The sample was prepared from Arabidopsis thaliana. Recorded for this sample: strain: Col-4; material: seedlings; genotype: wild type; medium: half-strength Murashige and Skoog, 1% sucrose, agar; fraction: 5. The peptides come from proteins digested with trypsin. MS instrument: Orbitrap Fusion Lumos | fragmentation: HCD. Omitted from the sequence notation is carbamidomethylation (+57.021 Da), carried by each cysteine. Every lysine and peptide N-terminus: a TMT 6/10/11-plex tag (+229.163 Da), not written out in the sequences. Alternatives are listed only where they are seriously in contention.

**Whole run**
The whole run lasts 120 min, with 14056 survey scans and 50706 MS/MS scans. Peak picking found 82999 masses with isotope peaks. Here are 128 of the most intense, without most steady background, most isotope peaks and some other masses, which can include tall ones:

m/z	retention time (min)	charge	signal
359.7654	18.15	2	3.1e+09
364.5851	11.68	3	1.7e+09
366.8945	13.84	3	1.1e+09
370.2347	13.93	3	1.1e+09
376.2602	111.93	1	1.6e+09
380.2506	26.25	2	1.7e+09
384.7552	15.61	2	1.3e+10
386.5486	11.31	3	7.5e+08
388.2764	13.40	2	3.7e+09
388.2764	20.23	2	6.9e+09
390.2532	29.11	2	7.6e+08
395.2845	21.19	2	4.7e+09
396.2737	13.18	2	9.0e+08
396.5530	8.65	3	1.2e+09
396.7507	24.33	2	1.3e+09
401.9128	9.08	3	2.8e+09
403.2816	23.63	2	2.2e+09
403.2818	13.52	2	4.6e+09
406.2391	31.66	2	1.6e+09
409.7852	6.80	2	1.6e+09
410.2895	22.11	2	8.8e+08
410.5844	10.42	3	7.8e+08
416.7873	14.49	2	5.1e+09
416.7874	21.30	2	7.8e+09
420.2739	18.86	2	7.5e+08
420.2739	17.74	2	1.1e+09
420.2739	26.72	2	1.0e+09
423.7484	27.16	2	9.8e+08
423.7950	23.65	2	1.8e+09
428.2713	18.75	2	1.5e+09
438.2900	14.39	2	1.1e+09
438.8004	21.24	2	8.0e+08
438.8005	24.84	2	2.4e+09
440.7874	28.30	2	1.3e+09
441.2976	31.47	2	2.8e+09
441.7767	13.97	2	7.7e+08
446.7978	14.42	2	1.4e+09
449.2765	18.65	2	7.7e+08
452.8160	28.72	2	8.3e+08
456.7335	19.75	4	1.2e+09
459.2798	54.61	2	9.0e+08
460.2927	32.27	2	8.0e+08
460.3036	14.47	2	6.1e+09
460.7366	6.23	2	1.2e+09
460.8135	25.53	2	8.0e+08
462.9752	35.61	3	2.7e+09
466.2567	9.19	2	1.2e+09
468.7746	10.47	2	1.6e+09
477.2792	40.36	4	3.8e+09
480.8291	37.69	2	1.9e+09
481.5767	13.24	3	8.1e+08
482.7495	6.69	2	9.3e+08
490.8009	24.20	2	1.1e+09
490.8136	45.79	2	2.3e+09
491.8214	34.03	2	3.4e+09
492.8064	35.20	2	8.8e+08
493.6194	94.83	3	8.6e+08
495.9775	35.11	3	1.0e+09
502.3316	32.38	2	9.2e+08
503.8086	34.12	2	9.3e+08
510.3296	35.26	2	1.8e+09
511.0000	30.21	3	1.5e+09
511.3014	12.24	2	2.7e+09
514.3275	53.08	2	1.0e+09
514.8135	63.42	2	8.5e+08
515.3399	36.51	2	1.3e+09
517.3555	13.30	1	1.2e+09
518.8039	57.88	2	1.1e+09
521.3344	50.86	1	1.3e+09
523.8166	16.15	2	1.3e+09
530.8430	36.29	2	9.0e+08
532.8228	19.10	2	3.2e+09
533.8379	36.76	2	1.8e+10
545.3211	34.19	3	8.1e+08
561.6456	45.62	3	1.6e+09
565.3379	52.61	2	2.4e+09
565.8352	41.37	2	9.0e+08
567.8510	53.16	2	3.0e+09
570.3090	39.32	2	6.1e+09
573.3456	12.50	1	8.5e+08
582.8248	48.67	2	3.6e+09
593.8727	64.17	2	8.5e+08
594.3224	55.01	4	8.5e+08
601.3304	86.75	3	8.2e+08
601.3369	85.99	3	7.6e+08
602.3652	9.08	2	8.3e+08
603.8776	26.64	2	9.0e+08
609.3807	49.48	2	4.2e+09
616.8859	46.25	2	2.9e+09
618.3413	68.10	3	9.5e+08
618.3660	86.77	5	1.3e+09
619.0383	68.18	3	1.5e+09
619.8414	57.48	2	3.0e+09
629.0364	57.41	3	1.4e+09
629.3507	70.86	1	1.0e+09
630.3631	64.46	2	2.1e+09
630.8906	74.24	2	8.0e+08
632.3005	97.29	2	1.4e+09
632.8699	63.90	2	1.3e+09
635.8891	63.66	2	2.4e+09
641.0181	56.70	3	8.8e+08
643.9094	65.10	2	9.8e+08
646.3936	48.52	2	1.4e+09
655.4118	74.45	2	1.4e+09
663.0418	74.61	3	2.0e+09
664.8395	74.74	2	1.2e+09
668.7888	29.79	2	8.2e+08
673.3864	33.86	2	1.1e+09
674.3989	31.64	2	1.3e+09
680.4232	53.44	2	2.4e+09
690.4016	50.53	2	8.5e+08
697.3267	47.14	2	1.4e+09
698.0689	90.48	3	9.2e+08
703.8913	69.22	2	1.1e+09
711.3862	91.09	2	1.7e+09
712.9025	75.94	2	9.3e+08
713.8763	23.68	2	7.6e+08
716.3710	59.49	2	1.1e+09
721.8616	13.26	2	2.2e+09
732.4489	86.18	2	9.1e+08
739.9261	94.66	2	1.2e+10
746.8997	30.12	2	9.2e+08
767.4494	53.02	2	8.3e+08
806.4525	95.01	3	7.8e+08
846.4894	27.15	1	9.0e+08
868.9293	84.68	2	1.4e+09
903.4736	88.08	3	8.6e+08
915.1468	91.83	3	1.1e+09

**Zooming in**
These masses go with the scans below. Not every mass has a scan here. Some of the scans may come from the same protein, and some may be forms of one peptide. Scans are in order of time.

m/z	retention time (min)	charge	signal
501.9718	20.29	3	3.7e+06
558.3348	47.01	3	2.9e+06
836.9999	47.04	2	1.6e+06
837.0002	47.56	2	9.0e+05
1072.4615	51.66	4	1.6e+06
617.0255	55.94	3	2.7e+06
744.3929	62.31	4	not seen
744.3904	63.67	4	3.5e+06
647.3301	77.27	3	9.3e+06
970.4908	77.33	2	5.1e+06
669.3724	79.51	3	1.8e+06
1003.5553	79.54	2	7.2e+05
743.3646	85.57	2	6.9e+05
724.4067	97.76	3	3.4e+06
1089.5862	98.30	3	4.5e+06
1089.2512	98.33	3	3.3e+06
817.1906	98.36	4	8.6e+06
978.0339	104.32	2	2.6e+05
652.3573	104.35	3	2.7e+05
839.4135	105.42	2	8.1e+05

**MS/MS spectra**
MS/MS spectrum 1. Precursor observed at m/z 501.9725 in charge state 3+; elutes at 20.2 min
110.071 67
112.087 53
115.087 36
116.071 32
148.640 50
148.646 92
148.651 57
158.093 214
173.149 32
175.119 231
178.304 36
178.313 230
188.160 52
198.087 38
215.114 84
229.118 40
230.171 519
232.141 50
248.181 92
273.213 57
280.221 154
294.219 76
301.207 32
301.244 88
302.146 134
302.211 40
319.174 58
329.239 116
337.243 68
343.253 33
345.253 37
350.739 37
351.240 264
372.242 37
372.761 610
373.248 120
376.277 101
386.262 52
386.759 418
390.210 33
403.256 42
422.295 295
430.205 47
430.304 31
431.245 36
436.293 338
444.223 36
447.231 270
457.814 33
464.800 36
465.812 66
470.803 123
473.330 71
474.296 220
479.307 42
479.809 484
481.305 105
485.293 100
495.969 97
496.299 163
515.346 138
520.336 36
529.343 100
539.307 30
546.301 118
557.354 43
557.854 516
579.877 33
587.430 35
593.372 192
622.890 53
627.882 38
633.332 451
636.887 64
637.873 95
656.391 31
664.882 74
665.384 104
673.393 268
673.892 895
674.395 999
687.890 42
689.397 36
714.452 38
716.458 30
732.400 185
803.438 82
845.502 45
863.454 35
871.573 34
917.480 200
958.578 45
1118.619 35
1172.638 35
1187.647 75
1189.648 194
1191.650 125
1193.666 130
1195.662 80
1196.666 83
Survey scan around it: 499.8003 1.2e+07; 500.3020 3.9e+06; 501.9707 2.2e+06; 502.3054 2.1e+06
Potential peptides:
1. KNAVSVGASGR [99%]
Explained peaks: 112.087 = R-17 immonium, 158.093 = y1-17, 175.119 = y1, 215.114 = y2-17, 230.171 = intact tag, 232.141 = y2, 294.219 = b1^2, 302.146 = y3-17, 319.174 = y3, 351.240 = b2^2, 386.759 = b3^2, 390.210 = y4, 430.205 = y5-17, 436.293 = b4^2, 447.231 = y5, 470.803 = b5-18^2, 479.809 = b5^2, 495.969 = p-18^3, 496.299 = p-17^3, 520.336 = b6-18^2, 529.343 = b6^2, 546.301 = y6, 557.854 = b7^2, 587.430 = b1, 593.372 = b8^2, 627.882 = b9-18^2, 633.332 = y7, 636.887 = b9^2, 656.391 = b10-18^2, 732.400 = y8, 803.438 = y9, 871.573 = b4, 917.480 = y10

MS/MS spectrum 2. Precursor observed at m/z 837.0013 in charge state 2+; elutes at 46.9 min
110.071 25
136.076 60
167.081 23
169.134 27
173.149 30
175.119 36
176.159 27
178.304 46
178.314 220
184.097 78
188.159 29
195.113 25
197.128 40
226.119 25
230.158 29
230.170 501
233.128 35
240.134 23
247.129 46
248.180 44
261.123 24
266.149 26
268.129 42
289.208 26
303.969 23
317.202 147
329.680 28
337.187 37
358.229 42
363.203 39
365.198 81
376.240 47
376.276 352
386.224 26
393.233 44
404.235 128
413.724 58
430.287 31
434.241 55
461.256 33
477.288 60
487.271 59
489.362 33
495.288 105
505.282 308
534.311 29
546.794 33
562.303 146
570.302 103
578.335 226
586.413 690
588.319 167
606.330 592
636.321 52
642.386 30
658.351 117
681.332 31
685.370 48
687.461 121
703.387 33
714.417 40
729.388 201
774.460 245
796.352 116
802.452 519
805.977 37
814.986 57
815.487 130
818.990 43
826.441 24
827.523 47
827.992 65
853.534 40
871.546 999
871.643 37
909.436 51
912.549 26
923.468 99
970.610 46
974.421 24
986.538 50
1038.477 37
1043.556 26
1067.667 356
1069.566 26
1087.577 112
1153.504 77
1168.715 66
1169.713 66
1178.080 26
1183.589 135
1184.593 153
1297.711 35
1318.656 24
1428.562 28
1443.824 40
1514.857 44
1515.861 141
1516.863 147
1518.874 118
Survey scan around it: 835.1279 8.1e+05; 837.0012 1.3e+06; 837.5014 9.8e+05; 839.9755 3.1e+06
Potential peptides:
1. SSTTPVPSTPLK [99%]
Explained peaks: 169.134 = internal-PV-28, 197.128 = internal-PV, 230.170 = intact tag, 289.208 = a1, 317.202 = b1, 376.240 = a2, 376.276 = y1, 386.224 = b2-18, 404.235 = b2, 477.288 = a3, 487.271 = b3-18, 489.362 = y2, 505.282 = b3, 578.335 = a4, 586.413 = y3, 588.319 = b4-18, 606.330 = b4, 685.370 = b5-18, 687.461 = y4, 703.387 = b5, 774.460 = a6, 802.452 = b6, 827.992 = p-18^2, 853.534 = y6-18, 871.546 = y6, 970.610 = y7, 986.538 = b8, 1067.667 = y8, 1069.566 = b9-18, 1087.577 = b9, 1168.715 = y9, 1169.713 = y9+i, 1297.711 = b11

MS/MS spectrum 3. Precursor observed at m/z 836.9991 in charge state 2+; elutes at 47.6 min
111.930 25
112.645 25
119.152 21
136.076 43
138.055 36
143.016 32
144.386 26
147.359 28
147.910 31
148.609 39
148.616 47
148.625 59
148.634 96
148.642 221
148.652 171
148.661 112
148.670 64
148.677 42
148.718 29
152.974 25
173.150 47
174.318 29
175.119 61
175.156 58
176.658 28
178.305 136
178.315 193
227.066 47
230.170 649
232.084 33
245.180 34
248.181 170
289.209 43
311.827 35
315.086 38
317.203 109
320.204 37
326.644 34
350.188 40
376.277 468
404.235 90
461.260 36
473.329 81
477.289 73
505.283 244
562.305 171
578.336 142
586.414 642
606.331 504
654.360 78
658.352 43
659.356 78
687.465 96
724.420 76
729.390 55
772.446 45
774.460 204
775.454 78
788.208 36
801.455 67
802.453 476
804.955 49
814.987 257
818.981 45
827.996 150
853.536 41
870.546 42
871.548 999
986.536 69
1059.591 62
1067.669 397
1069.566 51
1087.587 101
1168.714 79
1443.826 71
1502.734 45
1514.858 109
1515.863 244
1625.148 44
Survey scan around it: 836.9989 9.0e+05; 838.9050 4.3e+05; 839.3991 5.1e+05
The same precursor as scan 2. The peaks in common include that scan's b8, b9, y1, y3, y4, y6, y8 and y9.
Potential peptides:
1. SSTTPVPSTPLK [99%]
Explained peaks: 230.170 = intact tag, 289.209 = a1, 317.203 = b1, 376.277 = y1, 404.235 = b2, 477.289 = a3, 505.283 = b3, 578.336 = a4, 586.414 = y3, 606.331 = b4, 687.465 = y4, 774.460 = a6, 802.453 = b6, 827.996 = p-18^2, 853.536 = y6-18, 871.548 = y6, 986.536 = b8, 1059.591 = a9, 1067.669 = y8, 1069.566 = b9-18, 1087.587 = b9, 1168.714 = y9

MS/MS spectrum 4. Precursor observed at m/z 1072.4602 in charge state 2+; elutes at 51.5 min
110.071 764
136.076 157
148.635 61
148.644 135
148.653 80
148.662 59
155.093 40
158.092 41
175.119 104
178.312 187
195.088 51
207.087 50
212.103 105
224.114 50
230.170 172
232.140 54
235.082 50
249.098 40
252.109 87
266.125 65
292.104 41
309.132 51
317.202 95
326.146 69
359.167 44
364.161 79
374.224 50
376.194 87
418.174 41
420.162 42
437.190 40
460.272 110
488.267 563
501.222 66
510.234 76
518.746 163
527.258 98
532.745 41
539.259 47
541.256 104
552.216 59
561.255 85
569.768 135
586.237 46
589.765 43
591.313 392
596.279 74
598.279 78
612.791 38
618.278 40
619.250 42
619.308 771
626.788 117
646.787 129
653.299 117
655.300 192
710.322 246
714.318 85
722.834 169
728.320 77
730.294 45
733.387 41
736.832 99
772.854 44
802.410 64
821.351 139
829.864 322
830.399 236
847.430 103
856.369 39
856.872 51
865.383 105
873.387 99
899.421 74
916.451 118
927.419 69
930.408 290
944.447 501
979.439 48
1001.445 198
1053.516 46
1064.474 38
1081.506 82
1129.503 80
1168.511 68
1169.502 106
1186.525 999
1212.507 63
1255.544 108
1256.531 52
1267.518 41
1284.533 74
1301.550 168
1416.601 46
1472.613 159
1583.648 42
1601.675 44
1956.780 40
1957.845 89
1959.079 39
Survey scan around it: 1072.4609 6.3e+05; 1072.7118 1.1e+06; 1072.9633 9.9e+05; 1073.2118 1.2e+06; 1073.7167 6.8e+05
Potential peptides: not identified

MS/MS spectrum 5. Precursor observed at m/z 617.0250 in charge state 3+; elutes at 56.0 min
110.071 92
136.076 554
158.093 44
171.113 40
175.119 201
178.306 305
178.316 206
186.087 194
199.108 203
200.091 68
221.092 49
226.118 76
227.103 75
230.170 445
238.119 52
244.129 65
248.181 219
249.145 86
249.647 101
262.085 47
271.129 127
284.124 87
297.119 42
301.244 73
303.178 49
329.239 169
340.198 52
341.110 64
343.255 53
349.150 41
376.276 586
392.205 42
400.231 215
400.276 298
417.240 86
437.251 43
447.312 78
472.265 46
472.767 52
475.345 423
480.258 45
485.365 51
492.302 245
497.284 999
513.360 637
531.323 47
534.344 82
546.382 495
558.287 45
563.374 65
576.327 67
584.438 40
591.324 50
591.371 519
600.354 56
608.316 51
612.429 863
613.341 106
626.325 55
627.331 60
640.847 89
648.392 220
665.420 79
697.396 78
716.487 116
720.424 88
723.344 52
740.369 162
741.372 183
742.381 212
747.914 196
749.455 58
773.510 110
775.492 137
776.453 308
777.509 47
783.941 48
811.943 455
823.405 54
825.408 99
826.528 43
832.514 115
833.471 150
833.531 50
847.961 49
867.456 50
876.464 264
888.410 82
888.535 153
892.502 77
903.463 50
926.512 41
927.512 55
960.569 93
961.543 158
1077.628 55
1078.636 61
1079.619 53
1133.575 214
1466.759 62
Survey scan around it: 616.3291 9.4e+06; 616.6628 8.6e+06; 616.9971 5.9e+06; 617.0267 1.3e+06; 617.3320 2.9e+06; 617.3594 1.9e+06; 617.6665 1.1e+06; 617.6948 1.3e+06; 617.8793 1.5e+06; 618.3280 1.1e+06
Potential peptides:
1. VYVGQGQDGVAAVK [99%]
Explained peaks: 136.076 = Y immonium, 230.170 = intact tag, 301.244 = a1, 329.239 = b1, 376.276 = y1, 475.345 = y2, 492.302 = b2, 546.382 = y3, 563.374 = a3, 591.371 = b3, 648.392 = b4, 716.487 = y5, 773.510 = y6, 776.453 = b5, 833.471 = b6, 888.535 = y7, 1133.575 = b9
Further peaks fit a co-eluting peptide: VALVYGQM(ox)NEPPGAR, charge 3, m/z 616.33; its peaks: 175.119 = y1, 303.178 = y3, 400.231 = y4, 400.276 = b2, 497.284 = y5, 513.360 = b3, 612.429 = b4, 626.325 = y6, 740.369 = y7, 775.492 = b5, 832.514 = b6, 960.569 = b7

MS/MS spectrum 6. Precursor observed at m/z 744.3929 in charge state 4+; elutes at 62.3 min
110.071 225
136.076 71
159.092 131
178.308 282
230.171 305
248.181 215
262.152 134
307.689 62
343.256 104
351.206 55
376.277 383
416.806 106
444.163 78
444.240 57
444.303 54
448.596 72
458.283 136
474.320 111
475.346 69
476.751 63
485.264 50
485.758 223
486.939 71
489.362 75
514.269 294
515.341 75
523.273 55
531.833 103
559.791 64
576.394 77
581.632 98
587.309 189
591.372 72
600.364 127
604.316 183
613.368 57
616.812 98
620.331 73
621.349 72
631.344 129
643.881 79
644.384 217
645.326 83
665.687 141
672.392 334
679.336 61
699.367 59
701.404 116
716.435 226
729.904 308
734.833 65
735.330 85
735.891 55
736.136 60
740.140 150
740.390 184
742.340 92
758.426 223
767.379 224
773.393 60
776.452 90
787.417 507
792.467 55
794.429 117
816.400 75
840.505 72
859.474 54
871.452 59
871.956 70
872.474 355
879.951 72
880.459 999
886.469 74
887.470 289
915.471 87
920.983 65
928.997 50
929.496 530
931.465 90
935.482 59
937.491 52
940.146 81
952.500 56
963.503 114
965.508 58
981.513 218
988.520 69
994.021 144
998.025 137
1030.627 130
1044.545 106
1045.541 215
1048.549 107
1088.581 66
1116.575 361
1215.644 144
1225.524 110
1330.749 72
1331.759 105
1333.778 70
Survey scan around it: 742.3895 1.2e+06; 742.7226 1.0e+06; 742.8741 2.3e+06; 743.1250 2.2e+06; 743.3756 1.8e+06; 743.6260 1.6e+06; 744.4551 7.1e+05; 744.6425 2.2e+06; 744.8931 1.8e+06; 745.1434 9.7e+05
Potential peptides:
1. LTAEGGETGAVWDDGSHDDVKK [99%]
Explained peaks: 110.071 = H immonium, 159.092 = W immonium, 230.171 = intact tag, 343.256 = b1, 376.277 = y1, 416.806 = y3^2, 444.303 = b2, 448.596 = y8^3, 474.320 = y4^2, 486.939 = y9^3, 515.341 = b3, 531.833 = y5^2, 587.309 = y11^3, 600.364 = y6^2, 620.331 = y12^3, 643.881 = y7^2, 644.384 = b4, 672.392 = y8^2, 701.404 = b5, 729.904 = y9^2, 740.140 = p-17^4, 740.390 = p-17^4+i, 758.426 = b6, 787.417 = y10^2, 859.474 = a7, 871.452 = y11-18^2, 871.956 = y11-18^2+i, 880.459 = y11^2, 887.470 = b7, 920.983 = y12-18^2, 965.508 = y13^2, 988.520 = b8, 994.021 = y14^2, 1044.545 = y15^2, 1045.541 = b9, 1088.581 = a10, 1116.575 = b10, 1215.644 = b11

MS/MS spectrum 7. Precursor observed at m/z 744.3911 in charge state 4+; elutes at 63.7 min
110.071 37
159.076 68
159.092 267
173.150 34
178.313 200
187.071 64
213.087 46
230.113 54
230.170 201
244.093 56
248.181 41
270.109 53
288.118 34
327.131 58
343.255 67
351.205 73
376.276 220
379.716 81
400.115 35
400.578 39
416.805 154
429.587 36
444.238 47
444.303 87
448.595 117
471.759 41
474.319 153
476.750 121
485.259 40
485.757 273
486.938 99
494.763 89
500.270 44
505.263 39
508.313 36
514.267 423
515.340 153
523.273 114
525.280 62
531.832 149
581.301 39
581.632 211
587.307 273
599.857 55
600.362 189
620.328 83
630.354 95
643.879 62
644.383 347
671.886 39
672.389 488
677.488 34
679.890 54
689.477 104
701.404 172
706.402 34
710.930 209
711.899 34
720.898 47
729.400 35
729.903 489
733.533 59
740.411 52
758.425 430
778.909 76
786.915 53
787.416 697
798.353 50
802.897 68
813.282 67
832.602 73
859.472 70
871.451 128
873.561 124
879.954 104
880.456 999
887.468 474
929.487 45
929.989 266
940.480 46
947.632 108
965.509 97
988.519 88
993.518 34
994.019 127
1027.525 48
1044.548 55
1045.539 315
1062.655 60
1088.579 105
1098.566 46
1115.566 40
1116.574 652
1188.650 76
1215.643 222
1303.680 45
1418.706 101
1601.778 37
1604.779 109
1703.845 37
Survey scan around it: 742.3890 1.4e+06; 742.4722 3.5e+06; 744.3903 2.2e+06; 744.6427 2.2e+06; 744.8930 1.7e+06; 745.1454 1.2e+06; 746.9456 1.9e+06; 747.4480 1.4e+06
The same precursor as scan 6. The peaks in common include scan 6's y9^3, y10^2, y11^2, y11^3, y12^3, y13^2, y14^2 and y15^2.
Potential peptides:
1. LTAEGGETGAVWDDGSHDDVKK [99%]
Explained peaks: 110.071 = H immonium, 159.076 = internal-TG, 159.092 = W immonium, 187.071 = internal-EG, 230.113 = internal-TGA, 230.170 = intact tag, 244.093 = internal-EGG, 270.109 = internal-GET-18, 288.118 = internal-GET, 343.255 = b1, 376.276 = y1, 400.578 = y6^3, 416.805 = y3^2, 429.587 = y7^3, 444.303 = b2, 448.595 = y8^3, 474.319 = y4^2, 486.938 = y9^3, 515.340 = b3, 525.280 = y10^3, 531.832 = y5^2, 587.307 = y11^3, 600.362 = y6^2, 620.328 = y12^3, 643.879 = y7^2, 644.383 = b4, 672.389 = y8^2, 701.404 = b5, 720.898 = y9-18^2, 729.903 = y9^2, 733.533 = y2, 740.411 = b6-18, 758.425 = b6, 778.909 = y10-17^2, 787.416 = y10^2, 832.602 = y3, 859.472 = a7, 871.451 = y11-18^2, 880.456 = y11^2, 887.468 = b7, 929.989 = y12^2, 947.632 = y4, 965.509 = y13^2, 988.519 = b8, 994.019 = y14^2, 1027.525 = b9-18, 1044.548 = y15^2, 1045.539 = b9, 1062.655 = y5, 1088.579 = a10, 1098.566 = b10-18, 1116.574 = b10, 1215.643 = b11

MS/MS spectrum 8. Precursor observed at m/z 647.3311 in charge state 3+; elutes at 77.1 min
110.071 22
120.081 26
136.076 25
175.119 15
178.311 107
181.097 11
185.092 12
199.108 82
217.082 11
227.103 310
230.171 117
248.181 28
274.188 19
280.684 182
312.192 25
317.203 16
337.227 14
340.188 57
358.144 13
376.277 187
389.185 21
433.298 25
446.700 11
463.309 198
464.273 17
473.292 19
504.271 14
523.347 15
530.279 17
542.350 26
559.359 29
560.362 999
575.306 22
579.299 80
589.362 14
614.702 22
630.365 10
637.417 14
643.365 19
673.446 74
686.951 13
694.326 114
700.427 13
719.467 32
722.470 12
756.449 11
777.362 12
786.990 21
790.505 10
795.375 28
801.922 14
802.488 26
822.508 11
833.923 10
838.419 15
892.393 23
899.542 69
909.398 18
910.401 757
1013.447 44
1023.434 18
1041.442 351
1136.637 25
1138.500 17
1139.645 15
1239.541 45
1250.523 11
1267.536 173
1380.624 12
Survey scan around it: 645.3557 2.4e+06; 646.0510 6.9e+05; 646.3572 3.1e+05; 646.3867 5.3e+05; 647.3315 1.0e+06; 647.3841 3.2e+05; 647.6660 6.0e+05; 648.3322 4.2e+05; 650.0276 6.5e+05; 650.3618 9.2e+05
Potential peptides:
1. SFDDTDMPEIPSK [99%]
Explained peaks: 120.081 = F immonium, 185.092 = internal-PS, 199.108 = internal-PE-28, 217.082 = internal-DT, 227.103 = internal-PE, 230.171 = intact tag, 280.684 = y3^2, 317.203 = b1, 337.227 = y4^2, 340.188 = internal-PEI, 358.144 = internal-MPE, 376.277 = y1, 463.309 = y2, 464.273 = b2, 542.350 = y3-18, 560.362 = y3, 579.299 = b3, 673.446 = y4, 694.326 = b4, 777.362 = b5-18, 795.375 = b5, 802.488 = y5, 892.393 = b6-18, 899.542 = y6, 910.401 = b6, 1013.447 = a7, 1023.434 = b7-18, 1041.442 = b7, 1138.500 = b8, 1239.541 = a9, 1267.536 = b9, 1380.624 = b10

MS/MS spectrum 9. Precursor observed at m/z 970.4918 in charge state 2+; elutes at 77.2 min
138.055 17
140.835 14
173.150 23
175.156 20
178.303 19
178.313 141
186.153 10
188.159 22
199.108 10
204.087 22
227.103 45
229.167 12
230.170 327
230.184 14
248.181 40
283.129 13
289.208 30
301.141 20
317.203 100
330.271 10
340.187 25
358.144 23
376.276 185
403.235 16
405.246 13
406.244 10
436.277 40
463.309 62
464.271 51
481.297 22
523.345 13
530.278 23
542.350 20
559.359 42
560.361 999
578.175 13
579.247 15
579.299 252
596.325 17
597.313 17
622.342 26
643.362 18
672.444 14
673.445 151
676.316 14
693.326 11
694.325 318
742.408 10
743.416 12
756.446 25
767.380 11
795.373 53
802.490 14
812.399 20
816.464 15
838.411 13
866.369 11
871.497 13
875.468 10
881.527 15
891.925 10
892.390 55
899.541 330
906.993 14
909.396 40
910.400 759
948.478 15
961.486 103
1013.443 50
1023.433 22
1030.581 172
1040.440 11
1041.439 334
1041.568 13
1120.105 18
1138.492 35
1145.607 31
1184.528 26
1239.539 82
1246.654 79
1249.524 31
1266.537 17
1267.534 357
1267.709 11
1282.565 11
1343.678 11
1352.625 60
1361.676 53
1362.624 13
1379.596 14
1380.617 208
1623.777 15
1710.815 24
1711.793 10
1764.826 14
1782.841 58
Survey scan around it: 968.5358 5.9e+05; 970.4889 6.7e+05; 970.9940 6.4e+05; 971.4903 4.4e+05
Same neutral mass as scan 8, at another charge and at about the same time. Shared peaks include scan 8's b9, b10, y1, y2, y3, y4, y5 and y6.
Potential peptides:
1. SFDDTDMPEIPSK [99%]
Explained peaks: 199.108 = internal-PE-28, 227.103 = internal-PE, 230.170 = intact tag, 289.208 = a1, 317.203 = b1, 340.187 = internal-PEI, 358.144 = internal-MPE, 376.276 = y1, 436.277 = a2, 463.309 = y2, 464.271 = b2, 542.350 = y3-18, 560.361 = y3, 579.299 = b3, 673.445 = y4, 676.316 = b4-18, 694.325 = b4, 767.380 = a5, 795.373 = b5, 802.490 = y5, 812.399 = y12^2, 881.527 = y6-18, 892.390 = b6-18, 899.541 = y6, 910.400 = b6, 961.486 = p-18^2, 1013.443 = a7, 1023.433 = b7-18, 1030.581 = y7, 1041.439 = b7, 1138.492 = b8, 1145.607 = y8, 1239.539 = a9, 1246.654 = y9, 1249.524 = b9-18, 1267.534 = b9, 1343.678 = y10-18, 1352.625 = a10, 1361.676 = y10, 1380.617 = b10, 1623.777 = y12

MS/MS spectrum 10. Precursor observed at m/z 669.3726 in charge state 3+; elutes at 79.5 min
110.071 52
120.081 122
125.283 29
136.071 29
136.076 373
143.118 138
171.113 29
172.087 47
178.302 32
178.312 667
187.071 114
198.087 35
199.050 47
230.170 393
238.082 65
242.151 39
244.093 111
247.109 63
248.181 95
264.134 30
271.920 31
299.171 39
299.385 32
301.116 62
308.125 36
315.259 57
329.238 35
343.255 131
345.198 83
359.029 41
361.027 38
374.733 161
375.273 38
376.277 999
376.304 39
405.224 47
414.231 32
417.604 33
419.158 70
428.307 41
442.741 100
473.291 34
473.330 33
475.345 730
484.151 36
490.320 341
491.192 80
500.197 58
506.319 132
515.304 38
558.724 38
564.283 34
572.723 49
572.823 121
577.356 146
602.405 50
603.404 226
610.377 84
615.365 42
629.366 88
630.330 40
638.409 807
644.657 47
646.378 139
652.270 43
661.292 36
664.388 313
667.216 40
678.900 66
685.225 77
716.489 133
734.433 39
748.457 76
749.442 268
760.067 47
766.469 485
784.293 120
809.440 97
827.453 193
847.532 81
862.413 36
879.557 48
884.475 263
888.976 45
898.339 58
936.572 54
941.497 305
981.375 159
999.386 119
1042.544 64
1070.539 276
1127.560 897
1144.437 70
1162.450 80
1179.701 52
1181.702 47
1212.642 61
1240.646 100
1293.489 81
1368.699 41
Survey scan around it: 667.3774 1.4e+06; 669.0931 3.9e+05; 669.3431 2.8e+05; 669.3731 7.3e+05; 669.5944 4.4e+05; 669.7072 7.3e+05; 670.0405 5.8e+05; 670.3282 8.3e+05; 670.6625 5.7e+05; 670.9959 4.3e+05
Potential peptides:
1. IYASYGGEGIQYVK [99%]
Explained peaks: 136.076 = Y immonium, 143.118 = internal-GI-28, 171.113 = internal-GI, 187.071 = internal-GE, 230.170 = intact tag, 242.151 = internal-IQ, 244.093 = internal-GGE, 299.171 = internal-GIQ, 301.116 = internal-GGEG, 308.125 = internal-SYG, 315.259 = a1, 343.255 = b1, 376.277 = y1, 475.345 = y2, 506.319 = b2, 577.356 = b3, 638.409 = y3, 646.378 = b4-18, 664.388 = b4, 748.457 = y4-18, 749.442 = y4-17, 766.469 = y4, 809.440 = b5-18, 827.453 = b5, 879.557 = y5, 884.475 = b6, 936.572 = y6, 941.497 = b7, 1042.544 = a8, 1070.539 = b8, 1127.560 = b9, 1212.642 = a10, 1240.646 = b10, 1368.699 = b11

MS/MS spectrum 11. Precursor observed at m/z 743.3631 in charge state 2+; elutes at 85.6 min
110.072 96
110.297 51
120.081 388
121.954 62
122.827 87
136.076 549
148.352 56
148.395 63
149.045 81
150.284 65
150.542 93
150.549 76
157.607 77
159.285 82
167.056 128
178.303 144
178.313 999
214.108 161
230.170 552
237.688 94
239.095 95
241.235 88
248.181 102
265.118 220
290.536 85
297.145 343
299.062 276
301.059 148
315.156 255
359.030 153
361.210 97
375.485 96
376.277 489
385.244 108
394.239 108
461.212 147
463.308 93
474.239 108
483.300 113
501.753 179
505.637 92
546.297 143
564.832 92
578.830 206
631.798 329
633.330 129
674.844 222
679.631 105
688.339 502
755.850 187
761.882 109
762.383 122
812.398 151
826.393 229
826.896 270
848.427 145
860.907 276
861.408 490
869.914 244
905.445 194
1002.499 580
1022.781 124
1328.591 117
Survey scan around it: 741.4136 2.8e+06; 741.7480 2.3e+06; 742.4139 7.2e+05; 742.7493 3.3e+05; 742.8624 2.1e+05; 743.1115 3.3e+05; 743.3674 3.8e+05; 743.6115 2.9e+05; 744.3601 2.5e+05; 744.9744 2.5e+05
Potential peptides: no reliable match

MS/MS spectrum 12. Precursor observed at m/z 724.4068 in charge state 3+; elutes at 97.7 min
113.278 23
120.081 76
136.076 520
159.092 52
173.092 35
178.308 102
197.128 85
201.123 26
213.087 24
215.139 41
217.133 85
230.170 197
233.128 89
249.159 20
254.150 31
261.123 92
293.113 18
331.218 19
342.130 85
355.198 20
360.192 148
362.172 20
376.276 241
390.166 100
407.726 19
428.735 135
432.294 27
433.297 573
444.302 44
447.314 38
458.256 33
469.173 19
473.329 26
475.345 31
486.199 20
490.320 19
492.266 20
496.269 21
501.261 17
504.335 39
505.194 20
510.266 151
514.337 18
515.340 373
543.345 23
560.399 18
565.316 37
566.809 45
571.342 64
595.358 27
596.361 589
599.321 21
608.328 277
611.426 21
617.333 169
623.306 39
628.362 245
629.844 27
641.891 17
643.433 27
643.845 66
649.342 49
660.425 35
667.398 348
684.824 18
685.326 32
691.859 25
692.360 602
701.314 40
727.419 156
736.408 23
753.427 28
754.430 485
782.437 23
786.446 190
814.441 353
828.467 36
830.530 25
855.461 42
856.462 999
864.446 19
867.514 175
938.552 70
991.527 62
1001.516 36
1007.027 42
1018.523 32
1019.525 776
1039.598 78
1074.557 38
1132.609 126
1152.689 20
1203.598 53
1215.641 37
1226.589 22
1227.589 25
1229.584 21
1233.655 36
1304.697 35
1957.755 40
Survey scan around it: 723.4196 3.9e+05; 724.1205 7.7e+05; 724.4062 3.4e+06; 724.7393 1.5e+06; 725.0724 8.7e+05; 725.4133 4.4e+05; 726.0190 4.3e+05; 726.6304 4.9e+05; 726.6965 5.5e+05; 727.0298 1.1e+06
Potential peptides:
1. TLAPDEYITALSAYGK [99%]
Explained peaks: 136.076 = Y immonium, 173.092 = internal-TA, 197.128 = internal-IT-18, 201.123 = internal-LS, 213.087 = internal-PD, 215.139 = internal-IT, 230.170 = intact tag, 293.113 = internal-EY, 331.218 = b1, 342.130 = internal-PDE, 376.276 = y1, 433.297 = y2, 444.302 = b2, 505.194 = internal-PDEY, 515.340 = b3, 596.361 = y3, 667.398 = y4, 727.419 = b5, 754.430 = y5, 828.467 = a6, 856.462 = b6, 867.514 = y6, 938.552 = y7, 991.527 = a7, 1001.516 = b7-18, 1019.525 = b7, 1039.598 = y8, 1132.609 = b8, 1152.689 = y9, 1215.641 = b9-18, 1233.655 = b9, 1304.697 = b10

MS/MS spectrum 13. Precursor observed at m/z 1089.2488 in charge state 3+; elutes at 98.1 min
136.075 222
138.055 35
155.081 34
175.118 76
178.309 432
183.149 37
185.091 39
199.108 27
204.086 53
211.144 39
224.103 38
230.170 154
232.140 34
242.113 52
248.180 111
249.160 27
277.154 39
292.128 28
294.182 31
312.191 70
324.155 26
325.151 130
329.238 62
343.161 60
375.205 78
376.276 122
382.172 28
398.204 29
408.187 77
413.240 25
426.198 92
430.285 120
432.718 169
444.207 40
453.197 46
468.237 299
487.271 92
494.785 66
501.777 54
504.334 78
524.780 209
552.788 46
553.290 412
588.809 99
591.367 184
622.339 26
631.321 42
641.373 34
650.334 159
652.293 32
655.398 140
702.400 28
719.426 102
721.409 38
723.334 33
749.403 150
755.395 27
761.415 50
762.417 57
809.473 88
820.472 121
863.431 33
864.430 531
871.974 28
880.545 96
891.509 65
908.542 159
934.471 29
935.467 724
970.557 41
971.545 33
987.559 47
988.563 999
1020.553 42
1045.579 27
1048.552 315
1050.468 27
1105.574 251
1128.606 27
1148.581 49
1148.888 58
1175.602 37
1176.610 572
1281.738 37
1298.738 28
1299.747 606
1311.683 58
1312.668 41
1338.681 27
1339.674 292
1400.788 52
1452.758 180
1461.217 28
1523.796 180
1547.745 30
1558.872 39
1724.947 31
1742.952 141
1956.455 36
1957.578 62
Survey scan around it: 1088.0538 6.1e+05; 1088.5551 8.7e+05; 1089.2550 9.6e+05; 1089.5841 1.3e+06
Potential peptides:
1. AGEYVN(deam)AIGAYLAPSGTTPLTPATQSQK [99%]
Explained peaks: 136.075 = Y immonium, 183.149 = internal-PL-28, 185.091 = internal-PS, 199.108 = internal-TP, 211.144 = internal-PL, 224.103 = internal-PSG-18, 230.170 = intact tag, 242.113 = internal-PSG, 249.160 = internal-YL-28, 277.154 = internal-YL, 292.128 = internal-GAY, 294.182 = internal-TPL-18, 312.191 = internal-TPL, 343.161 = internal-PSGT, 376.276 = y1, 398.204 = internal-PATQ, 413.240 = internal-TTPL, 444.207 = internal-PSGTT, 487.271 = b3, 494.785 = y7^2, 504.334 = y2, 591.367 = y3, 622.339 = a4, 641.373 = y10-18^2, 650.334 = b4, 702.400 = y4-17, 719.426 = y4, 721.409 = a5, 749.403 = b5, 820.472 = y5, 864.430 = b6, 871.974 = y15^2, 891.509 = y6, 935.467 = b7, 970.557 = y7-18, 971.545 = y7-17, 988.563 = y7, 1020.553 = a8, 1045.579 = y18^2, 1048.552 = b8, 1105.574 = b9, 1176.610 = b10, 1281.738 = y10-18, 1299.747 = y10, 1311.683 = a11, 1339.674 = b11, 1400.788 = y11, 1452.758 = b12, 1523.796 = b13, 1558.872 = y13, 1724.947 = y15-18, 1742.952 = y15

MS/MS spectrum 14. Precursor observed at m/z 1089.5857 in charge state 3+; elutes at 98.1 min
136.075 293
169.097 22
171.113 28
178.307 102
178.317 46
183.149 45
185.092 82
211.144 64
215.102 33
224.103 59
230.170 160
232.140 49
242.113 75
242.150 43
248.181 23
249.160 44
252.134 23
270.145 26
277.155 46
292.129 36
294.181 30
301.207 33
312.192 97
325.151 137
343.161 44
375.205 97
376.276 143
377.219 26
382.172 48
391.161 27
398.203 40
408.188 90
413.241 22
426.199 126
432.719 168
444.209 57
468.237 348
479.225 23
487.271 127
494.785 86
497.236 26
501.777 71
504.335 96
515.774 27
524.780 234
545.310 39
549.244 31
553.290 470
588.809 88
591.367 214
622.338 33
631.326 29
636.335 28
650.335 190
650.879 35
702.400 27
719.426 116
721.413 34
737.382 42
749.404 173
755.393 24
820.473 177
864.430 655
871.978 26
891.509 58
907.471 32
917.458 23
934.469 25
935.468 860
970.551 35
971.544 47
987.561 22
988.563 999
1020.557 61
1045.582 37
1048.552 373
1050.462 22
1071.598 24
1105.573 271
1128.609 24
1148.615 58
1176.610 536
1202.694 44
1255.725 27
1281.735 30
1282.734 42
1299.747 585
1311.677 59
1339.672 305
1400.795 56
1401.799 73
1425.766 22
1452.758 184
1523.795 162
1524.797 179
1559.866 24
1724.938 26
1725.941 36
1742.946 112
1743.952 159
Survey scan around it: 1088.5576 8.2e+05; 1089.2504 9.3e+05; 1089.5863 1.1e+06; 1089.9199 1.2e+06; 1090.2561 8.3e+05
Potential peptides:
1. AGEYVN(deam)AIGAYLAPSGTTPLTPATQSQK via the M+1 peak [90%]
Explained peaks: 136.075 = Y immonium, 169.097 = internal-AP, 171.113 = internal-IG, 183.149 = internal-PL-28, 185.092 = internal-PS, 211.144 = internal-PL, 215.102 = internal-VN(deam), 224.103 = internal-PSG-18, 230.170 = intact tag, 242.113 = internal-PSG, 242.150 = internal-AIG, 249.160 = internal-YL-28, 252.134 = internal-TPA-18, 270.145 = internal-TPA, 277.155 = internal-YL, 292.129 = internal-GAY, 294.181 = internal-TPL-18, 301.207 = b1, 312.192 = internal-TPL, 343.161 = internal-PSGT, 376.276 = y1, 398.203 = internal-PATQ, 413.241 = internal-TTPL, 444.209 = internal-PSGTT, 487.271 = b3, 494.785 = y7^2, 504.335 = y2, 545.310 = y8^2, 591.367 = y3, 622.338 = a4, 650.335 = b4, 702.400 = y4-17, 719.426 = y4, 721.413 = a5, 749.404 = b5, 820.473 = y5, 864.430 = b6, 871.978 = y15^2, 891.509 = y6, 907.471 = a7, 917.458 = b7-18, 935.468 = b7, 970.551 = y7-18, 971.544 = y7-17, 988.563 = y7, 1020.557 = a8, 1048.552 = b8, 1071.598 = y8-18, 1105.573 = b9, 1148.615 = a10, 1176.610 = b10, 1202.694 = y9, 1281.735 = y10-18, 1282.734 = y10-18+i, 1299.747 = y10, 1311.677 = a11, 1339.672 = b11, 1400.795 = y11, 1401.799 = y11+i, 1452.758 = b12, 1523.795 = b13, 1524.797 = b13+i, 1724.938 = y15-18, 1725.941 = y15-18+i, 1742.946 = y15, 1743.952 = y15+i

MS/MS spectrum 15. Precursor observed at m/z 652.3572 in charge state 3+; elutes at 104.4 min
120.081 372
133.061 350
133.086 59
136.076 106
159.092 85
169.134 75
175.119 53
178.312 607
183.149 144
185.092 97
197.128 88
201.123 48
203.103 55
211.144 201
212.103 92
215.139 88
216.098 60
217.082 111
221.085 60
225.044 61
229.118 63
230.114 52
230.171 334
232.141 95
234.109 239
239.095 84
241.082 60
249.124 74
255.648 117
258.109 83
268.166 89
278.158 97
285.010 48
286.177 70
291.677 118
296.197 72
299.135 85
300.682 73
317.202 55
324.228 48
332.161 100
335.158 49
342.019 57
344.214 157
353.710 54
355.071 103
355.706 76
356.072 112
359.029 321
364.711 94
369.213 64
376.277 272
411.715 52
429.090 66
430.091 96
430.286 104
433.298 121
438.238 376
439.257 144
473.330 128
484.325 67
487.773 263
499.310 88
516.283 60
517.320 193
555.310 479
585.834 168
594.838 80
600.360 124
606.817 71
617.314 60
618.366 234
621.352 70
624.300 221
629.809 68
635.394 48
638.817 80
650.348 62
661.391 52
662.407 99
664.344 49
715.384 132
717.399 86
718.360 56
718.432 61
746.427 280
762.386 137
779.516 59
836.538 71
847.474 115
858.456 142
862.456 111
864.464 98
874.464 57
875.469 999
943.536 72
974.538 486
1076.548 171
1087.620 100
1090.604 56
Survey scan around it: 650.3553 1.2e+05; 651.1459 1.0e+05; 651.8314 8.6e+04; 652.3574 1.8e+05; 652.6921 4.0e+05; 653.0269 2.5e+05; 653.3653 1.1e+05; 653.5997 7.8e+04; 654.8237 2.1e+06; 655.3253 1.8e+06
Potential peptides:
1. SLSTQEVITALTFTTN [99%]
Explained peaks: 120.081 = F immonium, 133.061 = y1, 216.098 = y2-18, 217.082 = y2-17, 230.171 = intact tag, 234.109 = y2, 268.166 = internal-ITA-18, 286.177 = internal-ITA, 317.202 = b1, 335.158 = y3, 430.286 = b2, 499.310 = b3-18, 517.320 = b3, 600.360 = b4-18, 618.366 = b4, 718.432 = a5, 746.427 = b5, 847.474 = a6, 875.469 = b6, 974.538 = b7, 1087.620 = b8

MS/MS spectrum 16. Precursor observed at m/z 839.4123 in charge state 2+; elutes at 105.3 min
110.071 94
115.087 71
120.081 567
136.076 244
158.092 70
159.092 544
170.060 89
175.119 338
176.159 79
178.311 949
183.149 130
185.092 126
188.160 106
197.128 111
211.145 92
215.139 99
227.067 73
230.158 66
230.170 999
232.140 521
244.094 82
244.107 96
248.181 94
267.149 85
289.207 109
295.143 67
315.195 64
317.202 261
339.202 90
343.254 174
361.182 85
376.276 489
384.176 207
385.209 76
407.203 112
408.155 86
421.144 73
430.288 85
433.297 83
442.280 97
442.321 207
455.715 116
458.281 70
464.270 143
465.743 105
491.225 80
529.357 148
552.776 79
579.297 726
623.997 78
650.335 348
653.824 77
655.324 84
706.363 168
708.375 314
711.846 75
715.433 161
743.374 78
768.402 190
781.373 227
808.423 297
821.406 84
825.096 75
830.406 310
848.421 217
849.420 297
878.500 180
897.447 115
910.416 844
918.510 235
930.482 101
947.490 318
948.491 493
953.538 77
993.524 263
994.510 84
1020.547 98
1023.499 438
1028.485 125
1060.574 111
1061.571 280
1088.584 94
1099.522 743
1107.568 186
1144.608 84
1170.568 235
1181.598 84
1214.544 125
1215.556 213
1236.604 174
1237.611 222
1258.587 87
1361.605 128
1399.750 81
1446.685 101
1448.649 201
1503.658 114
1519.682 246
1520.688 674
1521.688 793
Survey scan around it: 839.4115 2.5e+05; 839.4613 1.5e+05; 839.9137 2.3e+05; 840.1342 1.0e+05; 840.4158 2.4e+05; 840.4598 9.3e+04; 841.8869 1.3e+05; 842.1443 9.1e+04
Potential peptides:
1. SFDAMEIFFEGR [99%]
Explained peaks: 120.081 = F immonium, 158.092 = y1-17, 175.119 = y1, 230.170 = intact tag, 232.140 = y2, 289.207 = a1, 317.202 = b1, 361.182 = y3, 464.270 = b2, 491.225 = y4-17, 579.297 = b3, 650.335 = b4, 655.324 = y5, 768.402 = y6, 781.373 = b5, 830.406 = p-18^2, 897.447 = y7, 910.416 = b6, 1023.499 = b7, 1028.485 = y8, 1099.522 = y9, 1170.568 = b8, 1214.544 = y10, 1446.685 = b10

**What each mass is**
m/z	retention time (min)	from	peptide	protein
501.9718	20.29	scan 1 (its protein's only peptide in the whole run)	KNAVSVGASGR	T1N15.25 (Q9LP61) (rests on one peptide)
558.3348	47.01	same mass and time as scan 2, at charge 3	SSTTPVPSTPLK	JAL34
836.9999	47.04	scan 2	SSTTPVPSTPLK	JAL34
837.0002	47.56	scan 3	SSTTPVPSTPLK	JAL34
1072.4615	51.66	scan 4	not assigned	-
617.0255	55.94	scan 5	VYVGQGQDGVAAVK	JAL34
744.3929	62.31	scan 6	LTAEGGETGAVWDDGSHDDVKK	JAL34
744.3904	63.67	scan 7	LTAEGGETGAVWDDGSHDDVKK	JAL34
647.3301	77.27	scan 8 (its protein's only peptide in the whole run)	SFDDTDMPEIPSK	SBT1.8 (rests on one peptide)
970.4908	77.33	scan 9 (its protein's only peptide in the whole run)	SFDDTDMPEIPSK	SBT1.8 (rests on one peptide)
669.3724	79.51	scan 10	IYASYGGEGIQYVK	JAL34
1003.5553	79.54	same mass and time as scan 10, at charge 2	IYASYGGEGIQYVK	JAL34
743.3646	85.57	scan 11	not assigned	-
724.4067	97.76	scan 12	TLAPDEYITALSAYGK	JAL34
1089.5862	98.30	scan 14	AGEYVN(deam)AIGAYLAPSGTTPLTPATQSQK via the M+1 peak	JAL34
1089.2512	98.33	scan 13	AGEYVN(deam)AIGAYLAPSGTTPLTPATQSQK	JAL34
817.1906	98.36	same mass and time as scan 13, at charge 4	AGEYVN(deam)AIGAYLAPSGTTPLTPATQSQK	JAL34
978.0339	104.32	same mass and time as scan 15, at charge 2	SLSTQEVITALTFTTN	JAL34
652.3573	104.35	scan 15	SLSTQEVITALTFTTN	JAL34
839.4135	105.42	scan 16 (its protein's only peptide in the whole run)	SFDAMEIFFEGR	mitogen-activated protein kinase kinase kinase (A0A7G2ECS2) (rests on one peptide)

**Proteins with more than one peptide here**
- Scans 2, 3, 5, 6, 7, 10, 12, 13, 14 and 15: 7 peptides of Jacalin-related lectin 34 (JAL34, O04310). These scans cover residues 51-82, 279-292, 397-444 and 535-562 of its 705 residues.